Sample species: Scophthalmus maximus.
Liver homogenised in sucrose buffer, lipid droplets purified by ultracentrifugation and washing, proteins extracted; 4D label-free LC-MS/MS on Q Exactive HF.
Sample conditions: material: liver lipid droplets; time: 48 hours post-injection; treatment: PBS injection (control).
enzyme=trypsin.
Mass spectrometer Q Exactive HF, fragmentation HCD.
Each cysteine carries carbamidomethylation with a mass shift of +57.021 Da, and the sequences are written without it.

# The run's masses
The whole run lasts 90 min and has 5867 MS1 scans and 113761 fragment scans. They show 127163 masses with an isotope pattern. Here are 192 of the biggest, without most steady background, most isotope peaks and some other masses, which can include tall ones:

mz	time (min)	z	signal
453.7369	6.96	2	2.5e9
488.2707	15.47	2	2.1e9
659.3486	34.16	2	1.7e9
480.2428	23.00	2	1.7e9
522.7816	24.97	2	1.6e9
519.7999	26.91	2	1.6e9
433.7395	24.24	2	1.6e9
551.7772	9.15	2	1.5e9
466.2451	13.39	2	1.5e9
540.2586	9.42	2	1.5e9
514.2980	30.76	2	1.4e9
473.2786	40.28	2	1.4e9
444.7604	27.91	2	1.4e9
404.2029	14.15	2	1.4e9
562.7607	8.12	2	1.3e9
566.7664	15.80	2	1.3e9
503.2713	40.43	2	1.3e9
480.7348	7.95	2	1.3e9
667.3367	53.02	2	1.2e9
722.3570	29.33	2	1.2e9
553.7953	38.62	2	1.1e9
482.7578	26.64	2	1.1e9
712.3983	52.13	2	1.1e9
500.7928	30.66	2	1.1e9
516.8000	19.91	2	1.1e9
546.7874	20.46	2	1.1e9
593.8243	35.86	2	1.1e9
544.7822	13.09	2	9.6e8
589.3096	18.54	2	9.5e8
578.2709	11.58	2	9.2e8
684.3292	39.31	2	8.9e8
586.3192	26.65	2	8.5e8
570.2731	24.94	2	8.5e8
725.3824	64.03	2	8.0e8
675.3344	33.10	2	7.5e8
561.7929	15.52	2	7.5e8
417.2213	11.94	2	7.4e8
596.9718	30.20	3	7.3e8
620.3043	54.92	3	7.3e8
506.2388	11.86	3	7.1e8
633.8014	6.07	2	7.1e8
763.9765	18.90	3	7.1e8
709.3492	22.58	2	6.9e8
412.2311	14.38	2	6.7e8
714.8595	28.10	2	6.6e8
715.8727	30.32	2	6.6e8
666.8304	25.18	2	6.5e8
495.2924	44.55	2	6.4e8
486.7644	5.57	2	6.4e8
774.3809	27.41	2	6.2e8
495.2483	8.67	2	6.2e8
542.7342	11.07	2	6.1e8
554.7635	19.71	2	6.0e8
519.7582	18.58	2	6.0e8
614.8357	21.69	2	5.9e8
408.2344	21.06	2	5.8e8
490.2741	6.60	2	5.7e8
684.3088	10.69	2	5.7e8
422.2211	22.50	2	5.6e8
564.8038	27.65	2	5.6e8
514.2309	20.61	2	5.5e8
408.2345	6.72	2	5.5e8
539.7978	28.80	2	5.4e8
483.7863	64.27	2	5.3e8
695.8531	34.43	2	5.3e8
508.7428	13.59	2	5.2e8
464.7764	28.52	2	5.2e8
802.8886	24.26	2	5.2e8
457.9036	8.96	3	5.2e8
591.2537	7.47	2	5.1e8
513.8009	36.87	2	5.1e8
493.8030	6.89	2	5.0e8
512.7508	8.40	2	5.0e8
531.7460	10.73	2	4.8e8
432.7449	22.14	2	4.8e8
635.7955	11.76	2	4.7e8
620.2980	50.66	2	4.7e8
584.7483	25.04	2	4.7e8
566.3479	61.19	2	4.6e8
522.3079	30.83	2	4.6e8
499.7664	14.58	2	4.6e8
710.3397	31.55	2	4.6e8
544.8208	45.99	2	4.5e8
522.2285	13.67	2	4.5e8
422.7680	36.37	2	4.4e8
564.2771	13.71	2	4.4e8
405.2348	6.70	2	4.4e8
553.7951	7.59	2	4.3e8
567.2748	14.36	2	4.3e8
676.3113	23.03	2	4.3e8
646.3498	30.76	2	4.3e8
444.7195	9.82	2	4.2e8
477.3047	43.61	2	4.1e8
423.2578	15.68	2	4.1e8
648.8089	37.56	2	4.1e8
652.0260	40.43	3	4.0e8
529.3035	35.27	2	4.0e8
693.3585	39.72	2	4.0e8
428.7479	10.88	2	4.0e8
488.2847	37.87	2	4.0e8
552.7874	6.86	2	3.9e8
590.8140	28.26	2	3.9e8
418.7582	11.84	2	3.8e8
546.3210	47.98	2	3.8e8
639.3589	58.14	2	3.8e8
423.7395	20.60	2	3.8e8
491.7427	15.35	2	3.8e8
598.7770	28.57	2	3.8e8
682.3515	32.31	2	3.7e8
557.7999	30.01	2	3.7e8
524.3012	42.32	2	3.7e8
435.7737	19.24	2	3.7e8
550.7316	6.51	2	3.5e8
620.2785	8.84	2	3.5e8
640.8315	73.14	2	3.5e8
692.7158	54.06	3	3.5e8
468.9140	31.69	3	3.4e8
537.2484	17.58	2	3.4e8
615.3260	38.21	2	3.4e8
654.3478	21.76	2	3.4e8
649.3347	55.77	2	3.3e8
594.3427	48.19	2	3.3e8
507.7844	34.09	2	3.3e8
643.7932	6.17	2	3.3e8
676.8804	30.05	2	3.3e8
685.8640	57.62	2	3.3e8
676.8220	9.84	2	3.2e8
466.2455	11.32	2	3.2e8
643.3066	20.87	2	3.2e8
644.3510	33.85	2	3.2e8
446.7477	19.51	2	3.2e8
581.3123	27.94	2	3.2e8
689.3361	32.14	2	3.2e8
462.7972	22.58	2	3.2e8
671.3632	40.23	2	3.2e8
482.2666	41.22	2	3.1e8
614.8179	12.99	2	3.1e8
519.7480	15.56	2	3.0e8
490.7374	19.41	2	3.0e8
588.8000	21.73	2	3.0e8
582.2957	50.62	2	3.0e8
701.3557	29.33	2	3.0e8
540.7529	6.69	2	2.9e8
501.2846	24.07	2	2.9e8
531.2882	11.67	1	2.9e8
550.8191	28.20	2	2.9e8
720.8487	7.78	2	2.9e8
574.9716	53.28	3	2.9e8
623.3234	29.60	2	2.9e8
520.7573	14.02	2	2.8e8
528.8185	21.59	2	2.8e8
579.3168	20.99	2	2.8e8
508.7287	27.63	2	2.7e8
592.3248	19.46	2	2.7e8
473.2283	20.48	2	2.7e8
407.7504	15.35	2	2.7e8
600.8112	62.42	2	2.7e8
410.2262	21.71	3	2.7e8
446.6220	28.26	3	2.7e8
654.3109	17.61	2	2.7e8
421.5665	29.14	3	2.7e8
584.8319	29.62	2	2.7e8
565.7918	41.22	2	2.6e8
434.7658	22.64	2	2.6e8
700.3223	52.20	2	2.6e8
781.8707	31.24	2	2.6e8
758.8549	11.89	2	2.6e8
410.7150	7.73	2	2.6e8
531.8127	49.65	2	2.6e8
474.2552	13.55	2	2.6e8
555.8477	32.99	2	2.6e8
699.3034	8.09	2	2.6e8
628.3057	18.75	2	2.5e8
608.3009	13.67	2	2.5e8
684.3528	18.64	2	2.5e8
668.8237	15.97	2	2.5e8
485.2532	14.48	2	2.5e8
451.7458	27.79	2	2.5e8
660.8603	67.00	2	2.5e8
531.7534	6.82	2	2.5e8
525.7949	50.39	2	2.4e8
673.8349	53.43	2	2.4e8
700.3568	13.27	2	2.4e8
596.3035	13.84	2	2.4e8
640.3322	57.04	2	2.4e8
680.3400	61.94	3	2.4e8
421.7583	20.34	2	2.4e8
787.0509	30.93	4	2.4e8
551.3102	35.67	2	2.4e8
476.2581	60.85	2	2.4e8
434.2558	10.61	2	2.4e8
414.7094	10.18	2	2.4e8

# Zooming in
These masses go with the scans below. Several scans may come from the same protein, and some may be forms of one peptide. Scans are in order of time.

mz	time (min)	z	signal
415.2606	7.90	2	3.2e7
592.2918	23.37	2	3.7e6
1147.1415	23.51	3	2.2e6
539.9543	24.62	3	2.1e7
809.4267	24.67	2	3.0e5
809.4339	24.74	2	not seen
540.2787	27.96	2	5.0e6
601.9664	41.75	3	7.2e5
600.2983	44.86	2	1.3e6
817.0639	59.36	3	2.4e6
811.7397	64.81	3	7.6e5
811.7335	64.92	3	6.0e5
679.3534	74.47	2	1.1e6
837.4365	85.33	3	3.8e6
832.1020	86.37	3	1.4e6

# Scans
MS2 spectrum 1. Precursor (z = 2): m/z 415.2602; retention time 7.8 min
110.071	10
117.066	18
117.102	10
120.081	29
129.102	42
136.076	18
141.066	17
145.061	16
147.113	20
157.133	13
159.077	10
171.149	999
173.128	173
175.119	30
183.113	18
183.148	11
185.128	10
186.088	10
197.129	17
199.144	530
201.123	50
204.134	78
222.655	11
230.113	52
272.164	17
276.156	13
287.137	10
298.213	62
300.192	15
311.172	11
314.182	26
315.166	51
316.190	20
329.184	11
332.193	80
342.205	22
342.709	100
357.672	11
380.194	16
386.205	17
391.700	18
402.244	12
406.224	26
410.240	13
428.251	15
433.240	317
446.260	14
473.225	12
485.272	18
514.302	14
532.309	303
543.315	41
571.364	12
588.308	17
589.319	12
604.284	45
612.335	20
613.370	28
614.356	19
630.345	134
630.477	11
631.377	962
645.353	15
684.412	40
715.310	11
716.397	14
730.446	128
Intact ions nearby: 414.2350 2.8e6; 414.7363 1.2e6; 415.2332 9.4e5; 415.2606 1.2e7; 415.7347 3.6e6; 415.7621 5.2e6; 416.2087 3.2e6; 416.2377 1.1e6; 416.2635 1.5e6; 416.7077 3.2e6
ID: VVVVTQGK
Chance of being right: 0.99
Other candidates: none
Protein: Adenosine kinase (SMAX5B_018008, A0A2U9CBY7)
Peaks accounted for:
129.102: y1-H2O
147.113: y1
171.149: a2
173.128: internal VT-CO
183.113: internal VT-H2O
186.088: internal QG
199.144: b2
201.123: internal VT
204.134: y2
230.113: internal TQ
287.137: internal TQG
298.213: b3
300.192: internal VVT
311.172: internal VTQ-H2O
314.182: y3-H2O
315.166: y3-NH3
316.190: y6(2+)
329.184: internal VTQ
332.193: y3
386.205: internal VTQG
428.251: internal VVTQ
433.240: y4
514.302: y5-H2O
532.309: y5
613.370: y6-H2O
614.356: y6-NH3
631.377: y6
730.446: y7

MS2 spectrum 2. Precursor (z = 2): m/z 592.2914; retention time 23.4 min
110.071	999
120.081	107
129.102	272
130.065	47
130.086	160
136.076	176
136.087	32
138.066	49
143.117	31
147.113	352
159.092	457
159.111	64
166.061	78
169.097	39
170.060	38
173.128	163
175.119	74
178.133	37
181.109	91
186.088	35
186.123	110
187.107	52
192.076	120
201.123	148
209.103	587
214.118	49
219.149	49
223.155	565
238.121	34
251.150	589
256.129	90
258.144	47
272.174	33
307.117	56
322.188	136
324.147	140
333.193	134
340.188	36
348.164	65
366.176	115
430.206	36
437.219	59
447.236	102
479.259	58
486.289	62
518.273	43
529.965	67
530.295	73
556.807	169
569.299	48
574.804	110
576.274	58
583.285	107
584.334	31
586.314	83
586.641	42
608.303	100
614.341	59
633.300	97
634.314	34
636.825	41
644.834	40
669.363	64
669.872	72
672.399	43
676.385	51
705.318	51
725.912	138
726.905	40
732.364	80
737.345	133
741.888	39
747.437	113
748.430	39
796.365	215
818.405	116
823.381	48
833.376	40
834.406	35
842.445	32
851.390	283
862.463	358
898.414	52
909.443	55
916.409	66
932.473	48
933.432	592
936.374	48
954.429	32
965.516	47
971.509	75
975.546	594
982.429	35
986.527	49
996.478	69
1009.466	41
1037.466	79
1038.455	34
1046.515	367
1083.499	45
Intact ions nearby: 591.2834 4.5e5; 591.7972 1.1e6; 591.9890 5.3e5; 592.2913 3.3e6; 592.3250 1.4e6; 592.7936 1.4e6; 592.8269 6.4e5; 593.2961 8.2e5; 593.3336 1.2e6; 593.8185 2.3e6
ID: HLDLEENWK
Chance of being right: 0.99
Other candidates: none
Protein: Adenosine kinase (SMAX5B_018008, A0A2U9CBY7)
Peaks accounted for:
110.071: immonium H
129.102: y1-H2O
130.086: y1-NH3
147.113: y1
159.092: immonium W
223.155: a2
251.150: b2
333.193: y2
348.164: b3-H2O
366.176: b3
430.206: y3-NH3
447.236: y3
479.259: b4
576.274: y4
583.285: p-H2O(2+)
608.303: b5
705.318: y5
737.345: b6
818.405: y6
833.376: b7-H2O
851.390: b7
916.409: y7-NH3
933.432: y7
1009.466: a8
1037.466: b8
1046.515: y8

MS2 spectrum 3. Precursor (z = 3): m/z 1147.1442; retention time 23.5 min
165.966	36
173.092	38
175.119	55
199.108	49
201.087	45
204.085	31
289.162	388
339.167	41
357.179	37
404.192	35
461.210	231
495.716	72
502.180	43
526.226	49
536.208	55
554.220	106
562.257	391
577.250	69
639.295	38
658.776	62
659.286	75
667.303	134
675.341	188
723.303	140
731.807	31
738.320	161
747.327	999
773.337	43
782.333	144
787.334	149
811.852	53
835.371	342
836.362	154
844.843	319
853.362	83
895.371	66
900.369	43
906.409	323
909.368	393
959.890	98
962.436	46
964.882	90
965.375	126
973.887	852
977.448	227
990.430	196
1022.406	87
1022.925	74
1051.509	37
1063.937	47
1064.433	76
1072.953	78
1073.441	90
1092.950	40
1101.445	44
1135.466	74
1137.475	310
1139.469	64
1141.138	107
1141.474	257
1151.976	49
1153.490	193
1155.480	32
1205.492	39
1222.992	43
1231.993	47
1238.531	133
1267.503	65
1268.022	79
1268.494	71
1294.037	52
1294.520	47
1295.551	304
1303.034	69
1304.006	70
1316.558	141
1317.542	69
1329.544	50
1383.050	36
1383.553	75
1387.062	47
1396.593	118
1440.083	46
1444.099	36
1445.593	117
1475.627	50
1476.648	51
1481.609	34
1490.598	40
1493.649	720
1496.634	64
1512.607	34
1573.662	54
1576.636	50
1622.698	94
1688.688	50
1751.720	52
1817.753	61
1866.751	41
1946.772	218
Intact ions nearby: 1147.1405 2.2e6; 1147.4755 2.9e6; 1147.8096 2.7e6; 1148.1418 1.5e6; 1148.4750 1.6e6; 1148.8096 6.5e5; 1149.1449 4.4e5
ID: AEESHIDAHYYEQDEEPTGTCAACITGDNR
Chance of being right: 0.99
Other candidates: none
Protein: Adenosine kinase (SMAX5B_018008, A0A2U9CBY7)
Peaks accounted for:
173.092: a2
175.119: y1
199.108: internal PT
201.087: b2
289.162: y2
357.179: internal PTGT
404.192: y3
461.210: y4
495.716: b9(2+)
502.180: internal EQDE
526.226: a5
536.208: b5-H2O
554.220: b5
562.257: y5
577.250: b10(2+)
658.776: b11(2+)
667.303: b6
675.341: y6
723.303: b12(2+)
738.320: y14-H2O(2+)
747.327: y14(2+)
782.333: b7
787.334: b13(2+)
811.852: y15(2+)
835.371: y7
844.843: b14(2+)
853.362: b8
900.369: b15-H2O(2+)
906.409: y8
909.368: b15(2+)
962.436: a9
964.882: b16-H2O(2+)
965.375: b16-NH3(2+)
973.887: b16(2+)
977.448: y9
990.430: b9
1022.406: b17(2+)
1063.937: b18-H2O(2+)
1064.433: b18-NH3(2+)
1072.953: b18(2+)
1092.950: b19-NH3(2+)
1101.445: b19(2+)
1135.466: b10-H2O
1137.475: y10
1141.138: p-H2O(3+)
1141.474: p-NH3(3+)
1151.976: b20(2+)
1153.490: b10
1222.992: b21-H2O(2+)
1231.993: b21(2+)
1238.531: y11
1267.503: b22(2+)
1294.037: y22(2+)
1294.520: b23-NH3(2+)
1295.551: y12
1303.034: b23(2+)
1316.558: b11
1329.544: y23(2+)
1383.050: b24(2+)
1383.553: b24(2+)+i
1387.062: y24(2+)
1396.593: y13
1445.593: b12
1475.627: y14-H2O
1481.609: b26-NH3(2+)
1493.649: y14
1573.662: b13
1622.698: y15
1688.688: b14
1751.720: y16
1817.753: b15
1866.751: y17
1946.772: b16

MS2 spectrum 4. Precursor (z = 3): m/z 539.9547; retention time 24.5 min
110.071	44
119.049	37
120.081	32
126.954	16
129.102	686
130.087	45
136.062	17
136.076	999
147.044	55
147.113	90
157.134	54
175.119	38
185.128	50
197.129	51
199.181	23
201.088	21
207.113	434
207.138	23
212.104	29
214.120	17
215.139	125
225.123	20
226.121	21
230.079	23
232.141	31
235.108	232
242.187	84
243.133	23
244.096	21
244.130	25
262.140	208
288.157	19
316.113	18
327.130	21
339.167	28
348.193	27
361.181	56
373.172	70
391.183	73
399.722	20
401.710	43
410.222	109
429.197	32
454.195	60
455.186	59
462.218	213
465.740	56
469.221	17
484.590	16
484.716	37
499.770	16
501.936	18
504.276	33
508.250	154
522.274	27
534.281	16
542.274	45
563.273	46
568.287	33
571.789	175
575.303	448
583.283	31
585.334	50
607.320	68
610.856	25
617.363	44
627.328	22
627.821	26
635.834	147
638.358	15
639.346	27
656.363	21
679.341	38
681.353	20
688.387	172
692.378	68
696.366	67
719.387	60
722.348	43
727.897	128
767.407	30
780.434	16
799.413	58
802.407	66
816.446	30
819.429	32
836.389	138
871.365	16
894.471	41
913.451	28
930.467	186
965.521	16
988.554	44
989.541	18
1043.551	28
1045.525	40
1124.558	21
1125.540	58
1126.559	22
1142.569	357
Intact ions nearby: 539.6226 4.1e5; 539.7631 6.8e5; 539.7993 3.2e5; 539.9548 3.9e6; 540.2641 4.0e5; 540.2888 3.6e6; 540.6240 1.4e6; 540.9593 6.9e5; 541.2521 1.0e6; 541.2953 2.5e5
ID: YALKPNDQILAEDK
Chance of being right: 0.99
Other candidates: none
Protein: Adenosine kinase (SMAX5B_018008, A0A2U9CBY7)
Peaks accounted for:
129.102: y1-H2O
130.087: y1-NH3
136.076: immonium Y
147.113: y1
157.134: internal AL-CO
185.128: internal AL
201.088: internal AE
207.113: a2
212.104: internal PN
230.079: internal ND
235.108: b2
242.187: internal LK
244.130: y2-H2O
262.140: y2
288.157: y5(2+)
316.113: internal AED
327.130: internal PND
348.193: b3
373.172: y3-H2O
391.183: y3
399.722: y7-H2O(2+)
401.710: b7(2+)
429.197: internal LAED
455.186: internal PNDQ
462.218: y4
465.740: b8(2+)
534.281: p-NH3(3+)
563.273: y10-NH3(2+)
571.789: y10(2+)
575.303: y5
627.328: y11-NH3(2+)
635.834: y11(2+)
681.353: internal PNDQIL
688.387: y6
692.378: y12(2+)
719.387: y13-NH3(2+)
727.897: y13(2+)
799.413: y7-NH3
802.407: b7
816.446: y7
930.467: b8
1043.551: b9
1045.525: y9
1124.558: y10-H2O
1125.540: y10-NH3
1142.569: y10

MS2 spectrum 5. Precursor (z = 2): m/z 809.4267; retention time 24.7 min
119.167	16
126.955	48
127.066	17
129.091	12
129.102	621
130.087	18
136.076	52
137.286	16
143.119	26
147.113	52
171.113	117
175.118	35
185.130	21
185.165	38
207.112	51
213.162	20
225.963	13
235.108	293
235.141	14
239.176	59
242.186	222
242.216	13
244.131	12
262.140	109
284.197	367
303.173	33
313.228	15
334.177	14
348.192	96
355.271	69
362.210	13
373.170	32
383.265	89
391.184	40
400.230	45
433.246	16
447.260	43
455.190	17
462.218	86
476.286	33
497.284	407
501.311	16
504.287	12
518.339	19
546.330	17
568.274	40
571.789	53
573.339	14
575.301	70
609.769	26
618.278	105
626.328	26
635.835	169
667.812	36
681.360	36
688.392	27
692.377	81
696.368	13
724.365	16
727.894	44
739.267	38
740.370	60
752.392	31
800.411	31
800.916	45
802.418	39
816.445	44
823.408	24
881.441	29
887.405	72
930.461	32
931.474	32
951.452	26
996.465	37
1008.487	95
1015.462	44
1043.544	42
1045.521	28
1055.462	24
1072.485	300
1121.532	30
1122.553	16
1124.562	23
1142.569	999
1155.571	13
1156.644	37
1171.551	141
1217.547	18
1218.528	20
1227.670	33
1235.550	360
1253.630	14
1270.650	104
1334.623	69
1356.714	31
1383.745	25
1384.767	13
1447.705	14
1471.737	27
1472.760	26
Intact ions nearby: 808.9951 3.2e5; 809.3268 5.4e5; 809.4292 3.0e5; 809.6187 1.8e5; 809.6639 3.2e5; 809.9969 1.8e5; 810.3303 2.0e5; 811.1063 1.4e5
The same neutral mass as scan 4, in a different charge state and at about the same time. Shared peaks include scan 4's y6, y7, y9, y10, y10(2+), y11(2+), y12(2+) and y13(2+).
ID: YALKPNDQILAEDK
Chance of being right: 0.99
Other candidates: none
Protein: Adenosine kinase (SMAX5B_018008, A0A2U9CBY7)
Peaks accounted for:
129.102: y1-H2O
130.087: y1-NH3
136.076: immonium Y
147.113: y1
185.130: internal AL
207.112: a2
235.108: b2
242.186: internal LK
244.131: y2-H2O
262.140: y2
348.192: b3
373.170: y3-H2O
391.184: y3
455.190: internal PNDQ
462.218: y4
476.286: b4
568.274: internal PNDQI
571.789: y10(2+)
573.339: b5
575.301: y5
635.835: y11(2+)
681.360: internal PNDQIL
688.392: y6
692.377: y12(2+)
727.894: y13(2+)
800.411: p-H2O(2+)
800.916: p-NH3(2+)
802.418: b7
816.445: y7
930.461: b8
931.474: y8
1043.544: b9
1045.521: y9
1124.562: y10-H2O
1142.569: y10
1156.644: b10
1227.670: b11
1253.630: y11-NH3
1270.650: y11
1356.714: b12
1383.745: y12
1471.737: b13
Probably mixed in: VALVYGQM(+15.99)NEPPGAR, charge 2, m/z 809.40; its peaks: b2 171.113, y1 175.118, b3 284.197, b4 383.265, y4 400.230, y5 497.284, b5 546.330, y6 626.328, y7 740.370, y8 887.405, y9 1015.462, y10 1072.485, b10 1121.532, y11 1235.550, y12 1334.623, y13 1447.705

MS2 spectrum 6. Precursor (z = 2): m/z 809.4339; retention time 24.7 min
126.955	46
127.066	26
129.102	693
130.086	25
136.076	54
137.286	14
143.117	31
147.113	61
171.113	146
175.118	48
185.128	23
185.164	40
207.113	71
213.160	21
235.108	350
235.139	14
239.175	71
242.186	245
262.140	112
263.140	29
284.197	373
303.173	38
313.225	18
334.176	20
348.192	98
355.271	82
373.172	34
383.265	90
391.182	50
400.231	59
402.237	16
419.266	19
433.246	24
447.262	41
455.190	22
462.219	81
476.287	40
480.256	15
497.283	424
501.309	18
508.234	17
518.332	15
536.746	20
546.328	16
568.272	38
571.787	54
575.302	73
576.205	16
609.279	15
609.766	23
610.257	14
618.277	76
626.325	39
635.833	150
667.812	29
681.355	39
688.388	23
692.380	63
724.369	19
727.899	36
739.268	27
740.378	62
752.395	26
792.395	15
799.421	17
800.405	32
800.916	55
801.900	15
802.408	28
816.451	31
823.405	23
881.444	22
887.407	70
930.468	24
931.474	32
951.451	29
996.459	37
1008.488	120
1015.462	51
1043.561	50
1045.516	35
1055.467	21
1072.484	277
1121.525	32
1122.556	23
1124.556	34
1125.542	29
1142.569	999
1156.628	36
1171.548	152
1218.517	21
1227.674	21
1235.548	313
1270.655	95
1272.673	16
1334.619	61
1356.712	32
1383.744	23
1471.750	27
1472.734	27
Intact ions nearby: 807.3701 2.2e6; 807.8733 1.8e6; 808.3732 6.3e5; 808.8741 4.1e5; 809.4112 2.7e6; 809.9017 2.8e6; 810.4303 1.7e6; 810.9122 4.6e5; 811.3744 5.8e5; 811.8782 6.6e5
Same neutral mass as scan 4, at another charge and at about the same time. Shared peaks include that scan's y6, y7, y9, y10, y10(2+), y11(2+), y12(2+) and y13(2+).
ID: YALKPNDQILAEDK
Chance of being right: 0.90
Other candidates: none
Protein: Adenosine kinase (SMAX5B_018008, A0A2U9CBY7)
Peaks accounted for:
129.102: y1-H2O
130.086: y1-NH3
136.076: immonium Y
147.113: y1
207.113: a2
235.108: b2
262.140: y2
313.225: internal ALK
348.192: b3
373.172: y3-H2O
391.182: y3
455.190: internal PNDQ
462.219: y4
476.287: b4
568.272: internal PNDQI
571.787: y10(2+)
575.302: y5
635.833: y11(2+)
681.355: internal PNDQIL
688.388: y6
692.380: y12(2+)
727.899: y13(2+)
799.421: y7-NH3
800.916: p-NH3(2+)
802.408: b7
816.451: y7
930.468: b8
931.474: y8
1043.561: b9
1045.516: y9
1124.556: y10-H2O
1125.542: y10-NH3
1142.569: y10
1156.628: b10
1227.674: b11
1270.655: y11
1356.712: b12
1383.744: y12
1471.750: b13
Probably mixed in: VALVYGQM(+15.99)NEPPGAR, charge 2, m/z 809.40; its peaks: b2 171.113, y1 175.118, b3 284.197, b4 383.265, y4 400.231, y5 497.283, b5 546.328, y6 626.325, y8 887.407, y9 1015.462, y10 1072.484, b10 1121.525, y11 1235.548, y12 1334.619

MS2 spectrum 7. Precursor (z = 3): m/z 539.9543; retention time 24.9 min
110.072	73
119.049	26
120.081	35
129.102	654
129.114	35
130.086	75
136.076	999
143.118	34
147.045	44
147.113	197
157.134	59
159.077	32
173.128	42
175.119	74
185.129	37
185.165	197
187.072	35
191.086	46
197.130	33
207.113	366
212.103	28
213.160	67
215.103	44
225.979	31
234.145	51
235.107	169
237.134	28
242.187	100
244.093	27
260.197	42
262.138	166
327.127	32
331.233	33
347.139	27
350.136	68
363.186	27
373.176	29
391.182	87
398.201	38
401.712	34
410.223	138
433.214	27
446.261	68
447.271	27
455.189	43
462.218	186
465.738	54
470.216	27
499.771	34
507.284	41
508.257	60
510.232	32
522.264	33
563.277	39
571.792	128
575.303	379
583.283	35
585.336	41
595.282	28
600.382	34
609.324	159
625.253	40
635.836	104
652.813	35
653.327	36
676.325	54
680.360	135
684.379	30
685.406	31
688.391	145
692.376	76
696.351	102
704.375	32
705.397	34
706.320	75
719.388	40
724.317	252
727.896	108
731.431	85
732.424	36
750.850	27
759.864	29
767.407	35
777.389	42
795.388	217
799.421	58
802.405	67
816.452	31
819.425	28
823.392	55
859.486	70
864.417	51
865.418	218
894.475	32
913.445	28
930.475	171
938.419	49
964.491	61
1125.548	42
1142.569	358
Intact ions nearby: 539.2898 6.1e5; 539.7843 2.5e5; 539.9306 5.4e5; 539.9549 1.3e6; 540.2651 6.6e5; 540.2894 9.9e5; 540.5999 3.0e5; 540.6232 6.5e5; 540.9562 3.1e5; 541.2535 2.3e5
The same precursor as scan 4 and at about the same time. Shared peaks include scan 4's y5, y6, y7, y10, y10(2+), y11(2+), y12(2+) and y13(2+).
ID: YALKPNDQILAEDK
Chance of being right: 0.99
Other candidates: none
Protein: Adenosine kinase (SMAX5B_018008, A0A2U9CBY7)
Peaks accounted for:
129.102: y1-H2O
130.086: y1-NH3
136.076: immonium Y
147.113: y1
157.134: internal AL-CO
185.129: internal AL
207.113: a2
212.103: internal PN
235.107: b2
242.187: internal LK
244.093: internal DQ
262.138: y2
327.127: internal PND
373.176: y3-H2O
391.182: y3
401.712: b7(2+)
455.189: internal PNDQ
462.218: y4
465.738: b8(2+)
563.277: y10-NH3(2+)
571.792: y10(2+)
575.303: y5
635.836: y11(2+)
688.391: y6
692.376: y12(2+)
719.388: y13-NH3(2+)
727.896: y13(2+)
799.421: y7-NH3
802.405: b7
816.452: y7
913.445: b8-NH3
930.475: b8
1125.548: y10-NH3
1142.569: y10
Probably mixed in: VDVHGSEVDAYDAIK, charge 3, m/z 539.93; its peaks: b2 215.103, y2 260.197, y3 331.233, y4 446.261, b6 595.282, y5 609.324, y6 680.360, y7 795.388, b8 823.392, b9 938.419

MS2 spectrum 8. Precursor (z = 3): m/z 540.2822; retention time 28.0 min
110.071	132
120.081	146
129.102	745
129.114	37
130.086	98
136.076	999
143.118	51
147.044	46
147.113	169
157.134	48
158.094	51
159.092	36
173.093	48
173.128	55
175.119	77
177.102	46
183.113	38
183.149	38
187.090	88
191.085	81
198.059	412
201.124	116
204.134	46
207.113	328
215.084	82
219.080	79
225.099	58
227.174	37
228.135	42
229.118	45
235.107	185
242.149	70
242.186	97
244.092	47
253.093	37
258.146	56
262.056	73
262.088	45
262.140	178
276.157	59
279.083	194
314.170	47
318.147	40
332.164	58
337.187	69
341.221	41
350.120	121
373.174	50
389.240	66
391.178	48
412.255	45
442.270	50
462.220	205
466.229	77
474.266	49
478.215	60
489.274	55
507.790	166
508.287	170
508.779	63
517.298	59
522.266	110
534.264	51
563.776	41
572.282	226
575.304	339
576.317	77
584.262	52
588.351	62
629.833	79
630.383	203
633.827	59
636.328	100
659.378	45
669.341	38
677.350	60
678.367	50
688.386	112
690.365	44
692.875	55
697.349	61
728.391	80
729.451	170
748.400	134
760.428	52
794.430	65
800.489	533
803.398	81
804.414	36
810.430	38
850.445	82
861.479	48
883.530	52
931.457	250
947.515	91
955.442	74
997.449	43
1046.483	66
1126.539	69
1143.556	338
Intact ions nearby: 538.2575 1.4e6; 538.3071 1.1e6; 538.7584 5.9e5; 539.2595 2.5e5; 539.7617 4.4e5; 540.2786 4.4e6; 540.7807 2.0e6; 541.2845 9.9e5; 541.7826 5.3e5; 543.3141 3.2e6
Compared with scan 6, the neutral mass is about 0.97 Da heavier. Recurring here: scan 6's b2, y1, y2, y3, y4, y5 and y6. Moved by the same mass, divided by the ion's charge: scan 6's b7 to 803.398, b8 to 931.457, y10 to 1143.556, y10(2+) to 572.282, y11(2+) to 636.328.
ID: YALKPN(+0.98)DQILAEDK
Chance of being right: 0.95
Other candidates: none
Protein: Adenosine kinase (SMAX5B_018008, A0A2U9CBY7)
Peaks accounted for:
129.102: y1-H2O
130.086: y1-NH3
136.076: immonium Y
147.113: y1
187.090: y3-H2O(2+)
207.113: a2
235.107: b2
262.140: y2
314.170: internal LAE
373.174: y3-H2O
391.178: y3
462.220: y4
466.229: b8(2+)
563.776: y10-NH3(2+)
572.282: y10(2+)
575.304: y5
636.328: y11(2+)
688.386: y6
692.875: y12(2+)
728.391: y13(2+)
803.398: b7
931.457: b8
1126.539: y10-NH3
1143.556: y10

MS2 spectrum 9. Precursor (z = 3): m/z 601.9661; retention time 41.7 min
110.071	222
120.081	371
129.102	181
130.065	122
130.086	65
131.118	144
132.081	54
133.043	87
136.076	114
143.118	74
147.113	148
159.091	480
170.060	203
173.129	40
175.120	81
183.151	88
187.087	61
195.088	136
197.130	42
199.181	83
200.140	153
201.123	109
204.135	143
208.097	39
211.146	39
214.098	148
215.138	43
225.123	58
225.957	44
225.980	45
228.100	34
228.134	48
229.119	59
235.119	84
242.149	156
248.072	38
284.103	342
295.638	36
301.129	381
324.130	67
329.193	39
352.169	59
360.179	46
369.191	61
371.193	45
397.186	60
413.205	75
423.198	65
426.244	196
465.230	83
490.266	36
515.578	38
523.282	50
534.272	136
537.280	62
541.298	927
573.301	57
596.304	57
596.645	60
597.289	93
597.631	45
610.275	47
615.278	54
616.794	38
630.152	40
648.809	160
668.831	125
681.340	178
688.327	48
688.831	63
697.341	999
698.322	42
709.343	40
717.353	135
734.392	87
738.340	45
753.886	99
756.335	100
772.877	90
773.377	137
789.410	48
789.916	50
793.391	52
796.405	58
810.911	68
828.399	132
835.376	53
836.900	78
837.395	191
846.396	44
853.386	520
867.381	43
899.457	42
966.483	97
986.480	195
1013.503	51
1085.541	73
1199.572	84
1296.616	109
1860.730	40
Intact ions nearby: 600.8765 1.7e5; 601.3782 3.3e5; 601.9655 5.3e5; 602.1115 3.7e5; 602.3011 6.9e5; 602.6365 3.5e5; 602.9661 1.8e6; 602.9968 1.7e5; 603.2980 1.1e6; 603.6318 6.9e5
ID: IQEPHNVGTFFGCIGK
Chance of being right: 0.99
Other candidates: none
Protein: Adenosine kinase (SMAX5B_018008, A0A2U9CBY7)
Peaks accounted for:
110.071: immonium H
120.081: immonium F
129.102: y1-H2O
130.086: y1-NH3
133.043: immonium C(cam)
147.113: y1
204.135: y2
225.123: b2-NH3
242.149: b2
352.169: internal FFG
360.179: b6(2+)
371.193: b3
465.230: y8(2+)
534.272: y5
668.831: y12(2+)
681.340: y6
717.353: y13(2+)
772.877: y14-H2O(2+)
773.377: y14-NH3(2+)
828.399: y7
836.900: y15-H2O(2+)
837.395: y15-NH3(2+)
986.480: y9
1085.541: y10
1199.572: y11

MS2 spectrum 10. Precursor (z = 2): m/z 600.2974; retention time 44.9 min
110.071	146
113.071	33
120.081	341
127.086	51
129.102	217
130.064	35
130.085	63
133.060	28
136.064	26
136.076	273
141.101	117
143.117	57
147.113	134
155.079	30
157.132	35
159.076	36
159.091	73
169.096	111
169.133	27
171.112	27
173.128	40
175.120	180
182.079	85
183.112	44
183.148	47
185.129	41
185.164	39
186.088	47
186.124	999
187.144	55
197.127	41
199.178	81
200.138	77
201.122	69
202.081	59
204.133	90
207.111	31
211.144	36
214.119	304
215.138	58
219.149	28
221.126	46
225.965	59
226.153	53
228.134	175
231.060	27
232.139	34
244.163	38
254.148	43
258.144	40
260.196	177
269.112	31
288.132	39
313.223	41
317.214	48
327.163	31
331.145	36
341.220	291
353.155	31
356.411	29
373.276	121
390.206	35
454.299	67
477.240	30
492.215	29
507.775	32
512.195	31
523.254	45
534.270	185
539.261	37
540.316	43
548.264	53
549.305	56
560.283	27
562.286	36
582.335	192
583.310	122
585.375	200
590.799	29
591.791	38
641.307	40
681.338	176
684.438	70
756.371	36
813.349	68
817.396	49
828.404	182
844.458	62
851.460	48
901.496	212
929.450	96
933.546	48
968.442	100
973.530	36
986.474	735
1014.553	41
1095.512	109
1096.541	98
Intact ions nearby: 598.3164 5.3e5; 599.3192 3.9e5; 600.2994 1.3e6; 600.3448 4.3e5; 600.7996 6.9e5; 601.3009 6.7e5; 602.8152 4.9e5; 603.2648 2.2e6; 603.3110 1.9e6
Compared with scan 9, this peptide measures about 604.30 Da lighter. The peaks in common include scan 9's y1, y2, y5, y6, y7 and y9.
ID: NVGTFFGCIGK
Chance of being right: 0.99
Other candidates: none
Protein: Adenosine kinase (SMAX5B_018008, A0A2U9CBY7)
Peaks accounted for:
120.081: immonium F
129.102: y1-H2O
130.085: y1-NH3
147.113: y1
186.124: a2
204.133: y2
214.119: b2
258.144: internal VGT
317.214: y3
331.145: internal GCI
477.240: y4
512.195: internal FFGC
534.270: y5
591.791: p-NH3(2+)
681.338: y6
828.404: y7
929.450: y8
986.474: y9

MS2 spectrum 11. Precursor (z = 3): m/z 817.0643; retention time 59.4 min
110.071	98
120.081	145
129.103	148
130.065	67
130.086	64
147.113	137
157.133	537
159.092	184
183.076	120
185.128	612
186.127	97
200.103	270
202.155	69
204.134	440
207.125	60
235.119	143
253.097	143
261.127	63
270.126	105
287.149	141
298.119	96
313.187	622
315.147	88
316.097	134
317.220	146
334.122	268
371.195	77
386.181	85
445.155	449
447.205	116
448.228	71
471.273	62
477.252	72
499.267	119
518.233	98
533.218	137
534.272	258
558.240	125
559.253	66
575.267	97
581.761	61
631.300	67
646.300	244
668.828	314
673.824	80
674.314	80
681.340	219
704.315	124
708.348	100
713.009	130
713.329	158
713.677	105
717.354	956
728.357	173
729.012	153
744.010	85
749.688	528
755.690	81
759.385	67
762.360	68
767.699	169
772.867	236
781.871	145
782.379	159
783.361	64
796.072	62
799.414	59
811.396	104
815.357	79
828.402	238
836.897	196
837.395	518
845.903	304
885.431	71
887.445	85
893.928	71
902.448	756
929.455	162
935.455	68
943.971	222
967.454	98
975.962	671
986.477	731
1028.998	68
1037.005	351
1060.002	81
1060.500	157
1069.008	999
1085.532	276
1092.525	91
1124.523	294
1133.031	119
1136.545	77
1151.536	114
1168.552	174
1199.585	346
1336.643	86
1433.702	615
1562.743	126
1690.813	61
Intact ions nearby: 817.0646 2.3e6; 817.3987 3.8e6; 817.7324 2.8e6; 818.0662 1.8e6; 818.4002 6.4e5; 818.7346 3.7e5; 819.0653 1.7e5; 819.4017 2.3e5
Relative to scan 9, this peptide measures about 645.29 Da heavier. Recurring here: that scan's y5, y6, y7, y9, y10, y11, y12(2+) and y13(2+). Moved by the same mass: scan 9's b2 to 887.445 (b7 here).
ID: IAQWM(+15.99)IQEPHNVGTFFGCIGK
Chance of being right: 0.99
Other candidates: none
Protein: Adenosine kinase (SMAX5B_018008, A0A2U9CBY7)
Peaks accounted for:
110.071: immonium H
120.081: immonium F
129.103: y1-H2O
130.086: y1-NH3
147.113: y1
157.133: a2
159.092: immonium W
185.128: b2
200.103: internal AQ
204.134: y2
207.125: internal PH-CO
235.119: internal PH
261.127: internal M(+15.99)I
287.149: internal QW-CO
313.187: b3
315.147: internal QW
317.220: y3
334.122: internal WM(+15.99)
371.195: internal IQE
386.181: internal AQW
447.205: internal WM(+15.99)I
448.228: internal PHNV
471.273: a4
477.252: y4
499.267: b4
533.218: internal AQWM(+15.99)
534.272: y5
575.267: internal QWM(+15.99)I
646.300: b5
668.828: y12(2+)
673.824: b11-H2O(2+)
674.314: b11-NH3(2+)
681.340: y6
708.348: y13-H2O(2+)
713.009: y18(3+)
717.354: y13(2+)
755.690: y19(3+)
759.385: b6
772.867: y14-H2O(2+)
781.871: y14(2+)
782.379: y14(2+)+i
811.396: b14(2+)
828.402: y7
836.897: y15-H2O(2+)
837.395: y15-NH3(2+)
845.903: y15(2+)
887.445: b7
893.928: y16-NH3(2+)
902.448: y16(2+)
929.455: y8
943.971: y17-CH4SO(2+)
967.454: y17-NH3(2+)
975.962: y17(2+)
986.477: y9
1037.005: y18-CH4SO(2+)
1060.002: y18-H2O(2+)
1060.500: y18-NH3(2+)
1069.008: y18(2+)
1085.532: y10
1124.523: y19-NH3(2+)
1133.031: y19(2+)
1136.545: y20-CH4SO(2+)
1168.552: y20(2+)
1199.585: y11
1336.643: y12
1433.702: y13
1562.743: y14
1690.813: y15

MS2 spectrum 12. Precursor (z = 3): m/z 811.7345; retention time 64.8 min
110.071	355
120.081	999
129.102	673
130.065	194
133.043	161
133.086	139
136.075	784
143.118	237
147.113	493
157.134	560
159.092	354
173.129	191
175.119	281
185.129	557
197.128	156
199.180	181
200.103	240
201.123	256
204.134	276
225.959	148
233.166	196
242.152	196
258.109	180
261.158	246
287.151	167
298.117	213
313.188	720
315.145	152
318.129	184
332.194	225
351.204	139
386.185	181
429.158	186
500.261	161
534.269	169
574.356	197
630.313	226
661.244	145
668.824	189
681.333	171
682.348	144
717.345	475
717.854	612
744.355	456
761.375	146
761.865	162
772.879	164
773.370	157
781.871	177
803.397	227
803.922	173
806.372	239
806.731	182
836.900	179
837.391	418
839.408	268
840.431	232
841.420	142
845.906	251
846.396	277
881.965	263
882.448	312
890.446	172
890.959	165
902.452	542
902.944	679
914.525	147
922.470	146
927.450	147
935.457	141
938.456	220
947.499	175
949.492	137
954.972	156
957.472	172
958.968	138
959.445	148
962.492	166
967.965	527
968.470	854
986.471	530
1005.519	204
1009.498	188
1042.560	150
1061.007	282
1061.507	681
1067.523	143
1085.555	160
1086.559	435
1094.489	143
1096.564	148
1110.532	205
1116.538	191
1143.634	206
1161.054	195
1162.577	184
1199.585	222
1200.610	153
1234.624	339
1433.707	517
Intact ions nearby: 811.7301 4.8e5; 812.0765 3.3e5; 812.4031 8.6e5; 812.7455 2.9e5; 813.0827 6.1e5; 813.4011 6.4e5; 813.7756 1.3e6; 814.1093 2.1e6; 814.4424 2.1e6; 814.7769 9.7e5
Against scan 11, the neutral mass is about 15.99 Da lighter. The peaks in common include that scan's y10, y11, y12(2+), y13, y13(2+), y14(2+), y15(2+) and y16(2+). Shifted by that mass, divided by the ion's charge: scan 11's b5 to 630.313, b14(2+) to 803.397, y17(2+) to 967.965, y18(2+) to 1061.007.
ID: IAQWMIQEPHNVGTFFGCIGK
Chance of being right: 0.99
Other candidates: none
Protein: Adenosine kinase (SMAX5B_018008, A0A2U9CBY7)
Peaks accounted for:
110.071: immonium H
120.081: immonium F
129.102: y1-H2O
133.043: immonium C(cam)
147.113: y1
157.134: a2
159.092: immonium W
185.129: b2
200.103: internal AQ
204.134: y2
242.152: internal IQ
258.109: internal QE
287.151: internal QW-CO
313.188: b3
315.145: internal QW
318.129: internal WM
386.185: internal AQW
534.269: y5
630.313: b5
668.824: y12(2+)
681.333: y6
717.345: y13(2+)
744.355: b13-NH3(2+)
772.879: y14-H2O(2+)
773.370: y14-NH3(2+)
781.871: y14(2+)
803.397: b14(2+)
836.900: y15-H2O(2+)
837.391: y15-NH3(2+)
845.906: y15(2+)
902.452: y16(2+)
958.968: y17-H2O(2+)
959.445: y17-NH3(2+)
967.965: y17(2+)
968.470: y9-H2O
986.471: y9
1061.007: y18(2+)
1061.507: y18(2+)+i
1067.523: y10-H2O
1085.555: y10
1116.538: y19-NH3(2+)
1199.585: y11
1234.624: b10
1433.707: y13

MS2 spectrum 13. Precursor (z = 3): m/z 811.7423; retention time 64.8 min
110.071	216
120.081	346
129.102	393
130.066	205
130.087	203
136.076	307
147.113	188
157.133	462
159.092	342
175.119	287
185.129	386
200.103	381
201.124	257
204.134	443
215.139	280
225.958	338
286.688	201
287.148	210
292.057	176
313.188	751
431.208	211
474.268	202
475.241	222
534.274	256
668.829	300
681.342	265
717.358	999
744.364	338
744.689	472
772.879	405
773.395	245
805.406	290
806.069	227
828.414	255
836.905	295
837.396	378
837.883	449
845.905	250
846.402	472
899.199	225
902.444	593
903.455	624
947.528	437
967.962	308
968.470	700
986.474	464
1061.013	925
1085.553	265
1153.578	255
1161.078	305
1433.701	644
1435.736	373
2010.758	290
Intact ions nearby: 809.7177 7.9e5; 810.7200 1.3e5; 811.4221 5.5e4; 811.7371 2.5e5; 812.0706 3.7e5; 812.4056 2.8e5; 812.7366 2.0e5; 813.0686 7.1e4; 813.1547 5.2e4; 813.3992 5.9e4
The same precursor as scan 12 and at about the same time. Recurring here: that scan's y10, y12(2+), y13, y13(2+), y15(2+), y16(2+), y17(2+) and y18(2+).
ID: IAQWMIQEPHNVGTFFGCIGK
Chance of being right: 0.90
Other candidates: none
Protein: Adenosine kinase (SMAX5B_018008, A0A2U9CBY7)
Peaks accounted for:
110.071: immonium H
120.081: immonium F
129.102: y1-H2O
130.087: y1-NH3
147.113: y1
157.133: a2
159.092: immonium W
185.129: b2
200.103: internal AQ
204.134: y2
313.188: b3
534.274: y5
668.829: y12(2+)
681.342: y6
717.358: y13(2+)
744.364: b13-NH3(2+)
772.879: y14-H2O(2+)
806.069: p-NH3(3+)
828.414: y7
836.905: y15-H2O(2+)
837.396: y15-NH3(2+)
845.905: y15(2+)
846.402: y15(2+)+i
902.444: y16(2+)
967.962: y17(2+)
968.470: y9-H2O
986.474: y9
1061.013: y18(2+)
1085.553: y10
1433.701: y13

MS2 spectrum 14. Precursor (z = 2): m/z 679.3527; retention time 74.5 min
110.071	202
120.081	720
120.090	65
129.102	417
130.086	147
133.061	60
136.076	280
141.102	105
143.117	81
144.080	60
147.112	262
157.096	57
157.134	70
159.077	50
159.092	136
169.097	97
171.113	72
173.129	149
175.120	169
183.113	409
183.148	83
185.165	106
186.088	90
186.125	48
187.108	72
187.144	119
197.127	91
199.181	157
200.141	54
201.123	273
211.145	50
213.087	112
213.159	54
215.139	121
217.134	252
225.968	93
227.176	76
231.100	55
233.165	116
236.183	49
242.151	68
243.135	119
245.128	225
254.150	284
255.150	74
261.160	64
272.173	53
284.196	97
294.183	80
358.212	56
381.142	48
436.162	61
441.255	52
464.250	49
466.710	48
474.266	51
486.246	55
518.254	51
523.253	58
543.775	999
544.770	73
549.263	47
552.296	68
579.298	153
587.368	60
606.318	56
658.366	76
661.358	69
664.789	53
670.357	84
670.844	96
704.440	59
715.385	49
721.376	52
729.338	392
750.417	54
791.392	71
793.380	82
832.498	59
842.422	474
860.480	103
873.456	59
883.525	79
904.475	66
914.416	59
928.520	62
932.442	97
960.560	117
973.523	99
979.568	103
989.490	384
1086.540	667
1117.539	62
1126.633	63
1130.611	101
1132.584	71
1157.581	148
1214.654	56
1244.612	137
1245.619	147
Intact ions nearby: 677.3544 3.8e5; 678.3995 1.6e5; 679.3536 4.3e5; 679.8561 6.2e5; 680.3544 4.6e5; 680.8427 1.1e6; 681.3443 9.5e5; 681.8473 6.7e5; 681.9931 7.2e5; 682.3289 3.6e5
ID: LSAPFICQFFK
Chance of being right: 0.99
Other candidates: none
Protein: Adenosine kinase (SMAX5B_018008, A0A2U9CBY7)
Peaks accounted for:
120.081: immonium F
129.102: y1-H2O
130.086: y1-NH3
141.102: internal AP-CO
147.112: y1
159.077: internal SA
169.097: internal AP
173.129: a2
183.113: b2-H2O
201.123: b2
217.134: internal PF-CO
233.165: internal FI-CO
245.128: internal PF
254.150: b3-H2O
261.160: internal FI
294.183: y2
358.212: internal PFI
436.162: internal CQF
543.775: y8(2+)
579.298: y9(2+)
670.844: p-NH3(2+)
729.338: y5
842.422: y6
989.490: y7
1086.540: y8
1157.581: y9
1244.612: y10
1245.619: y10+i

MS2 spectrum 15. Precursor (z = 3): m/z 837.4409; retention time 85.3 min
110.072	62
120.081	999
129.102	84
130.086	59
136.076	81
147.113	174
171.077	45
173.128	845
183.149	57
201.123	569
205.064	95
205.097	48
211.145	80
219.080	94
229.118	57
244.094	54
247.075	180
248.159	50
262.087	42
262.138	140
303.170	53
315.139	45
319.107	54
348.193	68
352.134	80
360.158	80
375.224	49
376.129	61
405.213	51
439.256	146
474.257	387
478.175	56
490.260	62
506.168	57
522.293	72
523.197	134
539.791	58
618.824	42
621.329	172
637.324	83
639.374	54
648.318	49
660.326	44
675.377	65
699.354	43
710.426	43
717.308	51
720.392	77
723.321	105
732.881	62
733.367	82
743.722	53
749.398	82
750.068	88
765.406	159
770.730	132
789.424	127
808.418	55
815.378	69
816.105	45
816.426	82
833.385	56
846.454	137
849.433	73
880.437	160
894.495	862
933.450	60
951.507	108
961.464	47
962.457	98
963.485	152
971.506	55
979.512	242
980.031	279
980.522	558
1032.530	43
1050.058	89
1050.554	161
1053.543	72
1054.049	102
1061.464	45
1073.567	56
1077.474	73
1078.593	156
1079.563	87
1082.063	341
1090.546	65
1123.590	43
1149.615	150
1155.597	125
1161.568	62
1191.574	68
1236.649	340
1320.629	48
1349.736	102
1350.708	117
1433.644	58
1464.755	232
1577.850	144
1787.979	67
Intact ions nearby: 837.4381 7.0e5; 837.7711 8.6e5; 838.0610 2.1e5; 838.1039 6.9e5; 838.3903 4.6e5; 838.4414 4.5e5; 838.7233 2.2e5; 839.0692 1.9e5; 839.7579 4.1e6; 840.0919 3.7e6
ID: SLFGM(+15.99)GNPLLDISAVVDKDFLDK
Chance of being right: 0.90
Other candidates: none
Protein: Adenosine kinase (SMAX5B_018008, A0A2U9CBY7)
Peaks accounted for:
120.081: immonium F
129.102: y1-H2O
130.086: y1-NH3
147.113: y1
173.128: a2
183.149: internal PL-CO
201.123: b2
205.064: internal GM(+15.99)
205.097: internal FG
211.145: internal PL
229.118: internal LD
262.087: internal GM(+15.99)G
262.138: y2
319.107: internal M(+15.99)GN
348.193: b3
352.134: internal FGM(+15.99)
375.224: y3
376.129: internal GM(+15.99)GN
405.213: b4
439.256: internal PLLD
490.260: y8(2+)
522.293: y4
539.791: y9(2+)
618.824: y11(2+)
637.324: y5
639.374: internal PLLDIS
675.377: y12(2+)
723.321: b7
732.881: y13(2+)
765.406: y6
770.730: y21(3+)
789.424: y14(2+)
808.418: y22(3+)
816.105: p-CH4SO(3+)
880.437: y7
894.495: y16(2+)
933.450: b9
951.507: y17(2+)
971.506: y18-NH3(2+)
979.512: y8
980.031: y18(2+)
1050.058: y20-CH4SO(2+)
1050.554: y20-CH4SO(2+)+i
1053.543: y19(2+)
1054.049: y19(2+)+i
1078.593: y9
1082.063: y20(2+)
1123.590: y21-CH4SO(2+)
1149.615: y10
1155.597: y21(2+)
1161.568: b11
1236.649: y11
1349.736: y12
1464.755: y13
1577.850: y14
1787.979: y16

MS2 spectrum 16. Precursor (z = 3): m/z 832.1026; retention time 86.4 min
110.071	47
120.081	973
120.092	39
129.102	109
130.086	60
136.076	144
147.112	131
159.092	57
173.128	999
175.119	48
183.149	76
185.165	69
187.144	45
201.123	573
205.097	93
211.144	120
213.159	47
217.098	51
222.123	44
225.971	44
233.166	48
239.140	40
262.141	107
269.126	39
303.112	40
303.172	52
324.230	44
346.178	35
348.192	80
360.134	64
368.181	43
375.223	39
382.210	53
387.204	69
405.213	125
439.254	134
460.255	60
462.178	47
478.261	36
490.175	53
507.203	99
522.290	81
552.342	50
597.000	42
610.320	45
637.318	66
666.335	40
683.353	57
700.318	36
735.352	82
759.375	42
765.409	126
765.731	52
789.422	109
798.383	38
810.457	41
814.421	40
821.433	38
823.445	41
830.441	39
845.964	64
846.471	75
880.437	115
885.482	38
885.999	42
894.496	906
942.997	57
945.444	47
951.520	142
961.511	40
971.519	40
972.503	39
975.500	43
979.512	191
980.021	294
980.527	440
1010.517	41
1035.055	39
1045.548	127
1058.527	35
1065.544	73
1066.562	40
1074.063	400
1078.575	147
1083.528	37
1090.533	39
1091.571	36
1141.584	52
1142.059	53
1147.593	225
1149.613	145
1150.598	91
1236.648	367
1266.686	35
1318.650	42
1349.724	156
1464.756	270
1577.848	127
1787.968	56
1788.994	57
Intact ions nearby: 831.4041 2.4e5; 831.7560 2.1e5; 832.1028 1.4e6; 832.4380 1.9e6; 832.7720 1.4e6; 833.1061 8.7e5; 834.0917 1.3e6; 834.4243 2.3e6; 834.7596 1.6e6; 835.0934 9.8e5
Compared with scan 15, this peptide measures about 16.01 Da lighter. Recurring here: that scan's y12, y13, y14, y14(2+), y16, y16(2+), y17(2+) and y18(2+). Shifted by that mass, divided by the ion's charge: scan 15's y19(2+) to 1045.548, y20(2+) to 1074.063, y21(2+) to 1147.593.
ID: SLFGMGNPLLDISAVVDKDFLDK
Chance of being right: 0.99
Other candidates: none
Protein: Adenosine kinase (SMAX5B_018008, A0A2U9CBY7)
Peaks accounted for:
120.081: immonium F
129.102: y1-H2O
130.086: y1-NH3
147.112: y1
173.128: a2
183.149: internal PL-CO
201.123: b2
205.097: internal FG
211.144: internal PL
262.141: y2
269.126: internal GNP
303.112: internal MGN
324.230: internal PLL
348.192: b3
360.134: internal GMGN
375.223: y3
382.210: internal GNPL
387.204: b4-H2O
405.213: b4
439.254: internal PLLD
522.290: y4
552.342: internal PLLDI
610.320: y11-NH3(2+)
637.318: y5
765.409: y6
789.422: y14(2+)
845.964: y15(2+)
846.471: y15(2+)+i
880.437: y7
885.482: y16-H2O(2+)
894.496: y16(2+)
942.997: y17-NH3(2+)
951.520: y17(2+)
961.511: y8-H2O
971.519: y18-NH3(2+)
979.512: y8
980.021: y18(2+)
980.527: y18(2+)+i
1045.548: y19(2+)
1065.544: y20-NH3(2+)
1074.063: y20(2+)
1078.575: y9
1147.593: y21(2+)
1149.613: y10
1236.648: y11
1349.724: y12
1464.756: y13
1577.848: y14
1787.968: y16

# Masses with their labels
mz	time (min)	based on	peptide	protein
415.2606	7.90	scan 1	VVVVTQGK	Adenosine kinase (A0A2U9CBY7)
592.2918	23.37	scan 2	HLDLEENWK	Adenosine kinase (A0A2U9CBY7)
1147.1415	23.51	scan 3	AEESHIDAHYYEQDEEPTGTCAACITGDNR	Adenosine kinase (A0A2U9CBY7)
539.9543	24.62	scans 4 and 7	YALKPNDQILAEDK	Adenosine kinase (A0A2U9CBY7)
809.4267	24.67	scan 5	YALKPNDQILAEDK	Adenosine kinase (A0A2U9CBY7)
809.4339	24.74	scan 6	YALKPNDQILAEDK	Adenosine kinase (A0A2U9CBY7)
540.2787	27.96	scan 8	YALKPN(+0.98)DQILAEDK	Adenosine kinase (A0A2U9CBY7)
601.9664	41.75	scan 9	IQEPHNVGTFFGCIGK	Adenosine kinase (A0A2U9CBY7)
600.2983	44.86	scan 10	NVGTFFGCIGK	Adenosine kinase (A0A2U9CBY7)
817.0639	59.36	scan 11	IAQWM(+15.99)IQEPHNVGTFFGCIGK	Adenosine kinase (A0A2U9CBY7)
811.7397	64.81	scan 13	IAQWMIQEPHNVGTFFGCIGK	Adenosine kinase (A0A2U9CBY7)
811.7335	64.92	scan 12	IAQWMIQEPHNVGTFFGCIGK	Adenosine kinase (A0A2U9CBY7)
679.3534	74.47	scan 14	LSAPFICQFFK	Adenosine kinase (A0A2U9CBY7)
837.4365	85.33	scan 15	SLFGM(+15.99)GNPLLDISAVVDKDFLDK	Adenosine kinase (A0A2U9CBY7)
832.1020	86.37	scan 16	SLFGMGNPLLDISAVVDKDFLDK	Adenosine kinase (A0A2U9CBY7)

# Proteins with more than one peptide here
- Scans 1, 2, 3, 4, 5, 6, 7, 8, 9, 10, 11, 12, 13, 14, 15 and 16: 9 peptides of Adenosine kinase (SMAX5B_018008, A0A2U9CBY7). These scans cover residues 8-44, 72-92, 103-132, 149-157, 197-207 and 261-268 of its 345 residues.